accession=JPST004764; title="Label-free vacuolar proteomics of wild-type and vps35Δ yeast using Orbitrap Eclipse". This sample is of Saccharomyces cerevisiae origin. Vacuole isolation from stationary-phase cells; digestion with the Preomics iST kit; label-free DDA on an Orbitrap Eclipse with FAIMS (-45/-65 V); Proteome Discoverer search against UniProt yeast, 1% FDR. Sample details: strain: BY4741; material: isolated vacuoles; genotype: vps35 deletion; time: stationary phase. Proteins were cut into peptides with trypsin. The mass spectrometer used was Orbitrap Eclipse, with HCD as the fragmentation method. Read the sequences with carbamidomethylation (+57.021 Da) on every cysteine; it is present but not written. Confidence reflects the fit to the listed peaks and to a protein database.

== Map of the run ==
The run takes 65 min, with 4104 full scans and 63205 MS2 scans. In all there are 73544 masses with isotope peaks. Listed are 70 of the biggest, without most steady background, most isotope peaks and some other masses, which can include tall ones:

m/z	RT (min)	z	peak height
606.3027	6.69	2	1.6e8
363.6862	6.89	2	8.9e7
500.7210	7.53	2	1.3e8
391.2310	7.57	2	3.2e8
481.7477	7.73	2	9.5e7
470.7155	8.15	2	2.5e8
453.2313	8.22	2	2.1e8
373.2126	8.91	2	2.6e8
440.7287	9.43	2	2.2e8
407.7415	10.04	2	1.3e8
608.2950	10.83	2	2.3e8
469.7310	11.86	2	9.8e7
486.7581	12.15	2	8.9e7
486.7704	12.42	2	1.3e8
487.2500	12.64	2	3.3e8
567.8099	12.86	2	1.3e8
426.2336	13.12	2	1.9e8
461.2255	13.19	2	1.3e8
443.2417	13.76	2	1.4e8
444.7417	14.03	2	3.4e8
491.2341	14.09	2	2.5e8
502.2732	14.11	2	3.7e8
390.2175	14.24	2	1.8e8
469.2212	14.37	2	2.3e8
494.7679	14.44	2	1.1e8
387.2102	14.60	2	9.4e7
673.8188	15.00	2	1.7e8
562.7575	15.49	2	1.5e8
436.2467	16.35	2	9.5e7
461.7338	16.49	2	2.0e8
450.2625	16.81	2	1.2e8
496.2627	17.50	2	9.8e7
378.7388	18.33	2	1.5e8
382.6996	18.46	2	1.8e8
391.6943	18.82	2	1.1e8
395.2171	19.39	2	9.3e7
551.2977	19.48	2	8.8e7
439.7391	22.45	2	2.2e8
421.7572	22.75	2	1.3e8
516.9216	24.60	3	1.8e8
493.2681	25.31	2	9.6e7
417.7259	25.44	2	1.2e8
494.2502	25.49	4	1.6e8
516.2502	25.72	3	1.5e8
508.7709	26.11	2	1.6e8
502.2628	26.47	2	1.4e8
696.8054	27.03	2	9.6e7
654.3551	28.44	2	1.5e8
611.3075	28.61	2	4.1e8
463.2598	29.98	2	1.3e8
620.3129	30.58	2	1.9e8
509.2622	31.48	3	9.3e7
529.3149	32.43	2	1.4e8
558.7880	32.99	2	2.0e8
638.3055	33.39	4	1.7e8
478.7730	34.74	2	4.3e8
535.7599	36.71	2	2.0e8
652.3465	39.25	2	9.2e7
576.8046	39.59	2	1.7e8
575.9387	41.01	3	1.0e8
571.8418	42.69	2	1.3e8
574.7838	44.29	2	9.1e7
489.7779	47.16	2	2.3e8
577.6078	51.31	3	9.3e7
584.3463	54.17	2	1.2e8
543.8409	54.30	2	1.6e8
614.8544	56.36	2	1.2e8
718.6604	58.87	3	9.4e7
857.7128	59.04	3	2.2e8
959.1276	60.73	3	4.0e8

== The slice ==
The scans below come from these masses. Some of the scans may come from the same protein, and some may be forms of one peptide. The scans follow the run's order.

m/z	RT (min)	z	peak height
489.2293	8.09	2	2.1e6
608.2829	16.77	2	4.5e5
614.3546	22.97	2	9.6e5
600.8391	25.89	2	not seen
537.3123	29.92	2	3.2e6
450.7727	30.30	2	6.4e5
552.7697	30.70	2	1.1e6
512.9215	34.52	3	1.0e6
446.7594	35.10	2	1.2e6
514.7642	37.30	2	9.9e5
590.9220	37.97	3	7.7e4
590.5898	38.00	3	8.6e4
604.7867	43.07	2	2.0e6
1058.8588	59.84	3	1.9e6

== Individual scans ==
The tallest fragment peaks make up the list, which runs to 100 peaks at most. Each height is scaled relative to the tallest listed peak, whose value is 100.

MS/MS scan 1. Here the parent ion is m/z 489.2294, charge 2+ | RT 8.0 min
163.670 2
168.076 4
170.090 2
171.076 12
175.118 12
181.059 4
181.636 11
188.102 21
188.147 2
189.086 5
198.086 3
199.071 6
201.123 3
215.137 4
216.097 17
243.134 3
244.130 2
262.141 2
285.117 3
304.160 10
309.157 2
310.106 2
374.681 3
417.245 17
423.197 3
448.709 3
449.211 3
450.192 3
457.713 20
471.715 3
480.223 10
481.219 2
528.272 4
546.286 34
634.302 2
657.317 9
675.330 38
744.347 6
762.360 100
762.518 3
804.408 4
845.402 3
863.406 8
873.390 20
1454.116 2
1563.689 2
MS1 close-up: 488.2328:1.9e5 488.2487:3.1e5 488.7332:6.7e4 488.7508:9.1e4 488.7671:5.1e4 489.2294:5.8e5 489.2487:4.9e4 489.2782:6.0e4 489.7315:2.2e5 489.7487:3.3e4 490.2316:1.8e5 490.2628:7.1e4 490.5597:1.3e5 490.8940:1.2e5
Assignments:
171.08 → internal-TS-H2O
175.12 → y1
188.10 → a2
189.09 → internal-TS
198.09 → b2-H2O
199.07 → b2-NH3
215.14 → internal-EL-CO
216.10 → b2
243.13 → internal-EL
285.12 → b3-H2O
304.16 → y2
417.25 → y3
423.20 → y7-H2O^2
480.22 → precursor-H2O^2
528.27 → y4-H2O
546.29 → y4
657.32 → y5-H2O
675.33 → y5
744.35 → y6-H2O
762.36 → y6
845.40 → y7-H2O
863.41 → y7
Call: NTSEELER, 0.99
From: Ergosterol biosynthesis protein 29 (ERG29, P40207)

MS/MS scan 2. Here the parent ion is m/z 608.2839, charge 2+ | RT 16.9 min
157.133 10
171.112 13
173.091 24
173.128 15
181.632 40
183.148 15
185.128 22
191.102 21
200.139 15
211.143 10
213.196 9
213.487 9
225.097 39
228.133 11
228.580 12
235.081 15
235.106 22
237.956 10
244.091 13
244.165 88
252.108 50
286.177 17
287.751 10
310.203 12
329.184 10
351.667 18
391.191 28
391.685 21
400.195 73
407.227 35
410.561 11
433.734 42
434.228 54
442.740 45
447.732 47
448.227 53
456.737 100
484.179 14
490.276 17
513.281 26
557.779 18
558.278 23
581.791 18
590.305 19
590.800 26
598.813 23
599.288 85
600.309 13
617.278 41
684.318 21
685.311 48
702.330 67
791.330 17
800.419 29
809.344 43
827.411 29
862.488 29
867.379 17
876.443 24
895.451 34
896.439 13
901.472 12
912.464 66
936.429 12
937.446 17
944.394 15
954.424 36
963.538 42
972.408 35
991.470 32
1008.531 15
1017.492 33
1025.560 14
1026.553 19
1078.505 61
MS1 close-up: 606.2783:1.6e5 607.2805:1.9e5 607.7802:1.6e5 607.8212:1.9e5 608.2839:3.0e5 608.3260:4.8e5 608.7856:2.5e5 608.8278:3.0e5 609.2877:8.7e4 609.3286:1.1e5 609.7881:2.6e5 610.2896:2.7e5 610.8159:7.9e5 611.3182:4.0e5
Assignments:
225.10 → b2
244.17 → y2
407.23 → y3
484.18 → b5
599.29 → precursor-H2O^2
791.33 → b8-H2O
809.34 → b8
876.44 → y8
972.41 → b9
991.47 → y9
1078.51 → y10
Call: HSDGSPLDYPK, 0.99
From: Regulator of phospholipase D SRF1 (SRF1, Q12516)

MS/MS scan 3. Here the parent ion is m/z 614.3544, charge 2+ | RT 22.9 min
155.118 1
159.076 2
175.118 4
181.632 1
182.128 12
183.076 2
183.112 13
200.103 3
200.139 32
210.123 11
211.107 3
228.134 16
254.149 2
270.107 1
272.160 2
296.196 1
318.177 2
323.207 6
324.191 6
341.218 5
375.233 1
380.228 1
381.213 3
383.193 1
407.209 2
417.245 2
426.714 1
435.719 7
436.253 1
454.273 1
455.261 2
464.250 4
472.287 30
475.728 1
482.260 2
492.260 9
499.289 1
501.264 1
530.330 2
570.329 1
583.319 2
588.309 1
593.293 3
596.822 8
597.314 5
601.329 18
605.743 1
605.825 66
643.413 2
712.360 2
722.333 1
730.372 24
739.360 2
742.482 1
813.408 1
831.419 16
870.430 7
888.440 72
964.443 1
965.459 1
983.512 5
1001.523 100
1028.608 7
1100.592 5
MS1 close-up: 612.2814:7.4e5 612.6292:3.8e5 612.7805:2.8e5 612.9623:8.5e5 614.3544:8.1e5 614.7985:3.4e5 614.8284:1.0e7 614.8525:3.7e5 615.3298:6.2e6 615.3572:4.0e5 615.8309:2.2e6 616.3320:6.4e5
Assignments:
183.08 → b2-NH3
200.10 → b2
318.18 → y3
417.25 → y4
530.33 → y5
570.33 → y11-NH3^2
643.41 → y6
742.48 → y7
1028.61 → y10
Call: AQGTQVIIVGNK, 0.45; AQGTQVILVGNK, 0.45
Mass alone cannot separate the I and L versions.
From: GTP-binding protein YPT10 (YPT10, P38146)

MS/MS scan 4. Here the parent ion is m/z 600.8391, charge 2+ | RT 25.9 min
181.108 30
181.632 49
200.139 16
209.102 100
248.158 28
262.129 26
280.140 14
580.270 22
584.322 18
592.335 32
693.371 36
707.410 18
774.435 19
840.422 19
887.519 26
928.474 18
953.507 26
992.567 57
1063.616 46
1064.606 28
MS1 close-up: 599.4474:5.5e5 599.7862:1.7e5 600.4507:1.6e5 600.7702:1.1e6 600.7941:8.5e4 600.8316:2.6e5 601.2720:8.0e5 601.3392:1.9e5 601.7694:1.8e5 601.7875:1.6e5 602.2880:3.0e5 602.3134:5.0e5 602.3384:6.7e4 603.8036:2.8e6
Assignments:
181.11 → a2
209.10 → b2
248.16 → y2
262.13 → b3-H2O
280.14 → b3
592.34 → precursor-NH3^2
693.37 → b8
707.41 → y7
840.42 → b9
953.51 → b10
992.57 → y10
1063.62 → y11
Call: HAATIGAAFITK, 0.99
From: GTP-binding protein YPT10 (YPT10, P38146)

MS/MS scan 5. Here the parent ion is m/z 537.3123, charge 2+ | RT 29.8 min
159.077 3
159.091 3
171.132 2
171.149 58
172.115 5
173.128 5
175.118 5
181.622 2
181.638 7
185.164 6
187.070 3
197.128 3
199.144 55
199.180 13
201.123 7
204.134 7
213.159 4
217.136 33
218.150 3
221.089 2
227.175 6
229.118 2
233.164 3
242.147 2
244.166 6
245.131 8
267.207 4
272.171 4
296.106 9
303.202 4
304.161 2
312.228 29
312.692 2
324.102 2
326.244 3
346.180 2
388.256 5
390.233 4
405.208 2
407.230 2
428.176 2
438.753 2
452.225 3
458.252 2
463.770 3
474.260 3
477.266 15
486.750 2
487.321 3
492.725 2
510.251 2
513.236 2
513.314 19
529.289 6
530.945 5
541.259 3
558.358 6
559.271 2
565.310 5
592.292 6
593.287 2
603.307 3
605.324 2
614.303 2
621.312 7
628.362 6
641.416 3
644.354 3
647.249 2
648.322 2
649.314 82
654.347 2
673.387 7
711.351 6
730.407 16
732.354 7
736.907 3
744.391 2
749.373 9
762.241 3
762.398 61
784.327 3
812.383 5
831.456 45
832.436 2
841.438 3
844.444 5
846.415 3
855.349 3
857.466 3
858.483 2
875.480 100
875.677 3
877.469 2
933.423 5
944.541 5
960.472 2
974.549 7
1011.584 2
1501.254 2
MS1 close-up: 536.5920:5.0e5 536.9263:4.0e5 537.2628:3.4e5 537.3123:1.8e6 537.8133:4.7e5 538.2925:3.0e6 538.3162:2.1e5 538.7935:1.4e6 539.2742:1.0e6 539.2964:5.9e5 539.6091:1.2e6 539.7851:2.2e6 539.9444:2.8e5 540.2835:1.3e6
Assignments:
171.15 → a2
185.16 → internal-VL-CO
199.14 → b2
199.18 → internal-LL-CO
204.13 → y2
213.16 → internal-VL
227.18 → internal-LL
303.20 → y3
312.23 → b3
326.24 → internal-VLL
390.23 → y4
477.27 → y5
592.29 → y6
649.31 → y7
744.39 → y8-H2O
762.40 → y8
857.47 → y9-H2O
875.48 → y9
974.55 → y10
Call: VVLLGDSSVGK, 0.99
From: GTP-binding protein YPT10 (YPT10, P38146)

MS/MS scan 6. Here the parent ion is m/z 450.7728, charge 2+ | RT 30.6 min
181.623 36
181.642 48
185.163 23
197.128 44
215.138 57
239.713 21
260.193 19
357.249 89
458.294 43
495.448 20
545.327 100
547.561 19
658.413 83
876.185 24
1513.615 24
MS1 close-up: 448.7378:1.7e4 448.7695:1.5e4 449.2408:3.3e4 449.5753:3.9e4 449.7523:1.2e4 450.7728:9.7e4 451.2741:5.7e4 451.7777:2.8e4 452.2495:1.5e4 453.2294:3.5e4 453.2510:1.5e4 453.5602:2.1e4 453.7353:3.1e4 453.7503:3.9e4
Assignments:
215.14 → a2
260.19 → y2
357.25 → y3
458.29 → y4
545.33 → y5
658.41 → y6
Call: ELLSTPLK, 0.99
From: Ergosterol biosynthesis protein 29 (ERG29, P40207)

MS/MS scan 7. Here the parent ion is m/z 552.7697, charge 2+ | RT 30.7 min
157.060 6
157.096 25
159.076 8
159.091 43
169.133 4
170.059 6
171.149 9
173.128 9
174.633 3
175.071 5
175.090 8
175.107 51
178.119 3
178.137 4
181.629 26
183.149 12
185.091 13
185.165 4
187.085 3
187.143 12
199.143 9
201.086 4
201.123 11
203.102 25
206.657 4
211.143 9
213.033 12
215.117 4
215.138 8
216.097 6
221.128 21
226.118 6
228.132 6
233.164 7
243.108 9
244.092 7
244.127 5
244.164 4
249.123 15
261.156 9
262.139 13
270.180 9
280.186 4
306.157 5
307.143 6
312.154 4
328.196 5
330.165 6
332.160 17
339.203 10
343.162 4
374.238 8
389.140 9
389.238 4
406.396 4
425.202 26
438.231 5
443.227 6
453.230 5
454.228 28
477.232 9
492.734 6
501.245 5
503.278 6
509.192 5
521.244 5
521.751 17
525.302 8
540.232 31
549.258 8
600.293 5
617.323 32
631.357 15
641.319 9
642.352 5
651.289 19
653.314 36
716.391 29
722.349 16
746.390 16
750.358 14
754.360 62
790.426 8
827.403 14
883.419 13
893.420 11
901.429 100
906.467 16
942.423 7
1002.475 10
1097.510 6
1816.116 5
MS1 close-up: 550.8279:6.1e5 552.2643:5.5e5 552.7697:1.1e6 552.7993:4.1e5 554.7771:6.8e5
Assignments:
159.09 → imm. W
175.07 → a2
244.13 → y2-NH3
261.16 → y2
374.24 → y3
389.14 → b3
443.23 → y7-NH3^2
503.28 → y4
600.29 → y5-NH3
617.32 → y5
716.39 → y6
Call: SDWVNELNK, 0.90
From: Regulator of phospholipase D SRF1 (SRF1, Q12516)
Probable second peptide in the scan: TTFTIDYDK (2+), giving b2 203.10, y2 262.14, y3 425.20, y4 540.23, y5 653.31, y6 754.36, y7 901.43, y8 1002.48

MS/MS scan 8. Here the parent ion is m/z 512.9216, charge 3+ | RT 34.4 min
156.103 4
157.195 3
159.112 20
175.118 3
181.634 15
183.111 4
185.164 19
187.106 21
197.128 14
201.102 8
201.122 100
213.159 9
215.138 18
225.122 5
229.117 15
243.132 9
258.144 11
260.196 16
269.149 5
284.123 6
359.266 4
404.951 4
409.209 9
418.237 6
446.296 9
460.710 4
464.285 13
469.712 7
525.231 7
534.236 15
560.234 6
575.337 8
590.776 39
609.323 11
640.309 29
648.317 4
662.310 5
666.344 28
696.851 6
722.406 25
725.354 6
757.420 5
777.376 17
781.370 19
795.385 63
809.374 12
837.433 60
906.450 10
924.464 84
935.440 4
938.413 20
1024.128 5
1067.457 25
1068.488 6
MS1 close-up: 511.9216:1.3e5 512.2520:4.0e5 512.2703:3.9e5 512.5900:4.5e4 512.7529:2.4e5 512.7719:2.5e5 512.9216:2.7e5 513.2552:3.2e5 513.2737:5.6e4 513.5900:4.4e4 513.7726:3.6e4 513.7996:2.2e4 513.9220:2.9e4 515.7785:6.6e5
Assignments:
258.14 → b3
418.24 → y3
460.71 → y7-H2O^2
469.71 → y7^2
525.23 → y8-H2O^2
534.24 → y8^2
590.78 → y9^2
640.31 → y10^2
662.31 → y5
696.85 → y11^2
725.35 → y12^2
809.37 → y6
938.41 → y7
1067.46 → y8
Call: SGIVIEEFEDRDK, 0.99
From: Ergosterol biosynthesis protein 29 (ERG29, P40207)
Probable second peptide in the scan: VSDFESVLK (2+), giving b2 187.11, y2 260.20, y3 359.27, y4 446.30, y5 575.34, y6 722.41, y7 837.43, y8 924.46

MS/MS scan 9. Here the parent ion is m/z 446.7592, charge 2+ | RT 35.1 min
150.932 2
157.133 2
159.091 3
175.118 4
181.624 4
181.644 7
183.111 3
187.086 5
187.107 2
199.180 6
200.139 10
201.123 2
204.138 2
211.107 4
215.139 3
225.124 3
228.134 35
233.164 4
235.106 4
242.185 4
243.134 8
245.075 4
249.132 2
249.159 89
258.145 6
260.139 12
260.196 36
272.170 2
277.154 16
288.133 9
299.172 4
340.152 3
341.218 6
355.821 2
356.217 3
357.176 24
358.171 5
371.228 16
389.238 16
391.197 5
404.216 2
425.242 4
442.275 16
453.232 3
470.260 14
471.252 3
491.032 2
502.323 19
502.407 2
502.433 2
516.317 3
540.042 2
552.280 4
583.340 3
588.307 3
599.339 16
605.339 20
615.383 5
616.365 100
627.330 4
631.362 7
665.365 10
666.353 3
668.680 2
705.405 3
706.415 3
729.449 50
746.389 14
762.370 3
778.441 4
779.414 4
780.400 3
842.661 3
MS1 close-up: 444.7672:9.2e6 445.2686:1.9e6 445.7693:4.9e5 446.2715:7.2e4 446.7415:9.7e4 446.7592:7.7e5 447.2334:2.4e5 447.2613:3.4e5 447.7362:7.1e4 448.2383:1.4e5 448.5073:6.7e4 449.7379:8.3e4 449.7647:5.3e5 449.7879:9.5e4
Assignments:
200.14 → internal-LN-CO
215.14 → internal-LE-CO
225.12 → internal-LE-H2O
228.13 → internal-LN
242.19 → y2-H2O
243.13 → internal-LE
249.16 → a2
260.20 → y2
277.15 → b2
341.22 → internal-LNL
356.22 → internal-LEL
357.18 → internal-NLE
371.23 → y3-H2O
389.24 → y3
391.20 → b3
470.26 → internal-LNLE
502.32 → y4
599.34 → y5-NH3
616.37 → y5
729.45 → y6
Call: YLNLELK, 0.99
From: Ergosterol biosynthesis protein 29 (ERG29, P40207)

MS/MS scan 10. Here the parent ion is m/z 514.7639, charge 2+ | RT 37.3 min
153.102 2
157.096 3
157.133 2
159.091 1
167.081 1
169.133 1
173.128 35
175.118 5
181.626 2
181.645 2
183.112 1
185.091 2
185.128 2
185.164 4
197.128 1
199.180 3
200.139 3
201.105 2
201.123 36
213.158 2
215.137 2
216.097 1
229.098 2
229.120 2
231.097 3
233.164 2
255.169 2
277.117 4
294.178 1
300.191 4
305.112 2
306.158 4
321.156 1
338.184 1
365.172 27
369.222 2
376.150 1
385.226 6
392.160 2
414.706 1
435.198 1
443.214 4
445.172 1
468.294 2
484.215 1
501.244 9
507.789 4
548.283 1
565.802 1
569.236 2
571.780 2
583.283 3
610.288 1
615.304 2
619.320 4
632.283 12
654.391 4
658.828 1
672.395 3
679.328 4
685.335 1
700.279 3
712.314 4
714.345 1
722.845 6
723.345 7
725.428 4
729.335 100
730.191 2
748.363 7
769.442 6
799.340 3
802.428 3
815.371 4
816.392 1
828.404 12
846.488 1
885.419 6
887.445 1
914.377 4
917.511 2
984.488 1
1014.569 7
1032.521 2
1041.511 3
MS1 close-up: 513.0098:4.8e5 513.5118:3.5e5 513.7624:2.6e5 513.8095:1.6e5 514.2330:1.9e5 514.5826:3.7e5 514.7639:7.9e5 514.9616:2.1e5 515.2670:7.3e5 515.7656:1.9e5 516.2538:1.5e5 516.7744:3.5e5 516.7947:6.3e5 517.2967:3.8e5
Assignments:
169.13 → internal-VP-CO
173.13 → a2
175.12 → y1
183.11 → b2-H2O
185.16 → internal-LV-CO
197.13 → internal-VP
201.11 → internal-PM-CO
201.12 → b2
213.16 → internal-LV
229.10 → internal-PM
300.19 → b3
321.16 → y2-NH3
338.18 → y2
365.17 → y5^2
392.16 → internal-PMY
414.71 → y6^2
484.22 → y3-NH3
501.24 → y3
632.28 → y4
712.31 → y5-NH3
729.34 → y5
828.40 → y6
Call: SLVPMYYR, 0.99
From: GTP-binding protein YPT10 (YPT10, P38146)
Probable second peptide in the scan: IDVMCFDK (2+), giving b2 229.12, y4 569.24, y5 700.28, y6 799.34, y7 914.38

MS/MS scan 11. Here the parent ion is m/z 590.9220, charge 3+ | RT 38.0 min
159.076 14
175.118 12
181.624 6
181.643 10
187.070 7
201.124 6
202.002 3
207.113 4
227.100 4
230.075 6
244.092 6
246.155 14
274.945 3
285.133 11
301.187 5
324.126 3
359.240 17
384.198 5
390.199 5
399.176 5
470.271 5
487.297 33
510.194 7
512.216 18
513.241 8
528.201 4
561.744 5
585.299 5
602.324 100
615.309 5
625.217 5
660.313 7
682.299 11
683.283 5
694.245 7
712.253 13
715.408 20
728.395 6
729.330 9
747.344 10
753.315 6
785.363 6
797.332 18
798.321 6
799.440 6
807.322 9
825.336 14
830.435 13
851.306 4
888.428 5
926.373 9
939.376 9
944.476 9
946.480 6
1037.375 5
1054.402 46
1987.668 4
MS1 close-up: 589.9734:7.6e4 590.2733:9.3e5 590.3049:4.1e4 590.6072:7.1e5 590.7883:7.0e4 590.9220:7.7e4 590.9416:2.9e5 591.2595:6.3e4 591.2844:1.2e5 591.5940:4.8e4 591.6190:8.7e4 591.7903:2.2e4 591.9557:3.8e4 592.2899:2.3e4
Assignments:
285.13 → b2
384.20 → b3
390.20 → y3
399.18 → y6^2
512.22 → y8^2
513.24 → b4
660.31 → b5
682.30 → y5
729.33 → b6-H2O
747.34 → b6
797.33 → y6
926.37 → y7
Call: FHVEFSPEDYENEK at M+1, 0.90
From: Ergosterol biosynthesis protein 29 (ERG29, P40207)

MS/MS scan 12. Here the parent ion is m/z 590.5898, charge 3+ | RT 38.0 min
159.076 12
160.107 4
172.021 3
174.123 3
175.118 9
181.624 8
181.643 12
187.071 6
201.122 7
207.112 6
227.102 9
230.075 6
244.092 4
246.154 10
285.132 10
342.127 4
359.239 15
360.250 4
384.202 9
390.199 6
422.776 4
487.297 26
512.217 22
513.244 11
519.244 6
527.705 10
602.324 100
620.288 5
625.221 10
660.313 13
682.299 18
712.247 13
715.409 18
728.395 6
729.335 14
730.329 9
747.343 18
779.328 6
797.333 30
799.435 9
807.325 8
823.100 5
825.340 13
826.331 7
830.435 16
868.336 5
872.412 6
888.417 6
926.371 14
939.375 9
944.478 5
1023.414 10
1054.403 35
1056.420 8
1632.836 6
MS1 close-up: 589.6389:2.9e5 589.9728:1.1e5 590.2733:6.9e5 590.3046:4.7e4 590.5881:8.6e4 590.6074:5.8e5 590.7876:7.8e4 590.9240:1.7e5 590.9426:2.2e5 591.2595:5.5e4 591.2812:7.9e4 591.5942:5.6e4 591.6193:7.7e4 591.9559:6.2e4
Assignments:
285.13 → b2
342.13 → internal-PED
384.20 → b3
390.20 → y3
512.22 → y8^2
513.24 → b4
519.24 → y4
660.31 → b5
682.30 → y5
729.34 → b6-H2O
747.34 → b6
779.33 → y6-H2O
797.33 → y6
926.37 → y7
1023.41 → y8
Call: FHVEFSPEDYENEK, 0.99
From: Ergosterol biosynthesis protein 29 (ERG29, P40207)

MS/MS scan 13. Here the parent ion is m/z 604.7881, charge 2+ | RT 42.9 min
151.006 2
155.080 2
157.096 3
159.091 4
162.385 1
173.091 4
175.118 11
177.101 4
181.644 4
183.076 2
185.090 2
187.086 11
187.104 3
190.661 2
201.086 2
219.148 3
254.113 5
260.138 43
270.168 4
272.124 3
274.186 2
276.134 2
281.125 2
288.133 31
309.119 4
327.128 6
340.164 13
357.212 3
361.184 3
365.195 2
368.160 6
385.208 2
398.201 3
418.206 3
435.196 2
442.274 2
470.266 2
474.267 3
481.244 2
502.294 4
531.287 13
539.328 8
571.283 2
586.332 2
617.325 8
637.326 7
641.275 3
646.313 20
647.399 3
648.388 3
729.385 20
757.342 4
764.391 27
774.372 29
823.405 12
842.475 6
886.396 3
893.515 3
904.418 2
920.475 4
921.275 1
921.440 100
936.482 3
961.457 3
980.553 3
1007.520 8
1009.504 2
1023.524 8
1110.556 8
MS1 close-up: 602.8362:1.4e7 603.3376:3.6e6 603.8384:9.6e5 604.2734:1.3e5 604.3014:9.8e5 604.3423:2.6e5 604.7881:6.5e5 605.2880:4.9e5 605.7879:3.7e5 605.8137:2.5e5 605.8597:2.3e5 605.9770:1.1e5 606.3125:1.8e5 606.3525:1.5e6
Assignments:
159.09 → imm. W
175.12 → y1
260.14 → a2
276.13 → internal-FQ
288.13 → b2
418.21 → y3
435.20 → b3
531.29 → y4
646.31 → y5
757.34 → y6-NH3
774.37 → y6
904.42 → y7-NH3
921.44 → y7
Call: TWFQDLQDR, 0.99
From: GTP-binding protein YPT10 (YPT10, P38146)

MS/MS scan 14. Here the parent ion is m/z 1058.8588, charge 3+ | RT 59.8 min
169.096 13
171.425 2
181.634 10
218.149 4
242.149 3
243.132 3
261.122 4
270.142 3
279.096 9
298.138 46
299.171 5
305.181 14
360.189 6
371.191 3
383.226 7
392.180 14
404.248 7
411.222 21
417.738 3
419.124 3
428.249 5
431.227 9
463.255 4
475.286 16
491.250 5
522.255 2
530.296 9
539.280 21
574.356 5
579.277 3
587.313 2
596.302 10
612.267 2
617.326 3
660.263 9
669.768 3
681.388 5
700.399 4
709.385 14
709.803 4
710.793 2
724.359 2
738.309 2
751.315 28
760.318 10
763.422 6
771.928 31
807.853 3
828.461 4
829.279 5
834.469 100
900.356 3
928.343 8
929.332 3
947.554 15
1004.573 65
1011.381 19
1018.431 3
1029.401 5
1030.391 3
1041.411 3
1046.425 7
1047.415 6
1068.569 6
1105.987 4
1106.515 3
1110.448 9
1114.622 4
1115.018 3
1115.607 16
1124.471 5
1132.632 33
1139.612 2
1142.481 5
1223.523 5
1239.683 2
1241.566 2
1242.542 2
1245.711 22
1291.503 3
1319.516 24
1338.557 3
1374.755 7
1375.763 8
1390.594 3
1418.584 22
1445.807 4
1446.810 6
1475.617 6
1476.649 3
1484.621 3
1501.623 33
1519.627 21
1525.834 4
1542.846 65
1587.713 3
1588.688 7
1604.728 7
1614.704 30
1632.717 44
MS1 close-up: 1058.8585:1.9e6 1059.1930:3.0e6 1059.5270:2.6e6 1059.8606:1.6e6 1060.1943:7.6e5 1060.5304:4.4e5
Assignments:
169.10 → internal-PA
218.15 → y2
242.15 → internal-LQ
243.13 → internal-EL
261.12 → internal-PY
279.10 → b2
298.14 → internal-PAE
299.17 → internal-LQG
305.18 → y3
360.19 → internal-PYV
371.19 → internal-ELQ
383.23 → internal-TIPA
392.18 → b3
404.25 → y4
411.22 → internal-IPAE
417.74 → y8^2
419.12 → internal-CEE
431.23 → internal-GLPY
463.26 → a4
475.29 → y5
491.25 → b4
530.30 → internal-PYVAV
539.28 → internal-PAELQ
574.36 → y6
596.30 → internal-PAELQG
617.33 → internal-PYVAVS
660.26 → b11^2
751.32 → b13-H2O^2
760.32 → b13^2
771.93 → y15^2
807.85 → b14-H2O^2
828.46 → y16^2
834.47 → y8
947.55 → y9
1004.57 → y10
1018.43 → a8
1046.43 → b8
1105.99 → b20-NH3^2
1114.62 → y11-H2O
1115.61 → y11-NH3
1132.63 → y11
1245.71 → y12
1319.52 → b11
1374.76 → y13
1375.76 → y13+i
1390.59 → a12
1418.58 → b12
1445.81 → y14
1446.81 → y14+i
1501.62 → b13-H2O
1519.63 → b13
1525.83 → y15-NH3
1542.85 → y15
1604.73 → a14
1614.70 → b14-H2O
1632.72 → b14
Call: YDLVCEEHSGEVTIPAELQGLPYVAVSAK, 0.99
From: GTP-binding protein YPT10 (YPT10, P38146)

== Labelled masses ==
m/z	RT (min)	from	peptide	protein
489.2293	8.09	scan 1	NTSEELER	ERG29
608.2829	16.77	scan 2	HSDGSPLDYPK	SRF1
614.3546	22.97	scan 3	AQGTQVIIVGNK (I or L uncertain)	YPT10
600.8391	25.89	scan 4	HAATIGAAFITK	YPT10
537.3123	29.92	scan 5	VVLLGDSSVGK	YPT10
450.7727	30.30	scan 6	ELLSTPLK	ERG29
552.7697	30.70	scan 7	SDWVNELNK	SRF1
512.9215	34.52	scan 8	SGIVIEEFEDRDK	ERG29
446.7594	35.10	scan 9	YLNLELK	ERG29
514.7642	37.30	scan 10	SLVPMYYR	YPT10
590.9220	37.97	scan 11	FHVEFSPEDYENEK at M+1	ERG29
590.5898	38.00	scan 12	FHVEFSPEDYENEK	ERG29
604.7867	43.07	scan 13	TWFQDLQDR	YPT10
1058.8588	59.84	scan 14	YDLVCEEHSGEVTIPAELQGLPYVAVSAK	YPT10

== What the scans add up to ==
- Scans 1, 6, 8, 9, 11 and 12: 5 peptides of Ergosterol biosynthesis protein 29 (ERG29, P40207). These scans cover residues 7-13, 64-71, 99-111 and 134-155 of its 237 residues.
- Scans 2 and 7: 2 peptides of Regulator of phospholipase D SRF1 (SRF1, Q12516). These scans cover residues 59-69 and 230-238 of its 437 residues.
- Scans 3, 4, 5, 10, 13 and 14: 6 peptides of GTP-binding protein YPT10 (YPT10, P38146). These scans cover residues 7-17, 33-44, 74-81 and 103-152 of its 199 residues.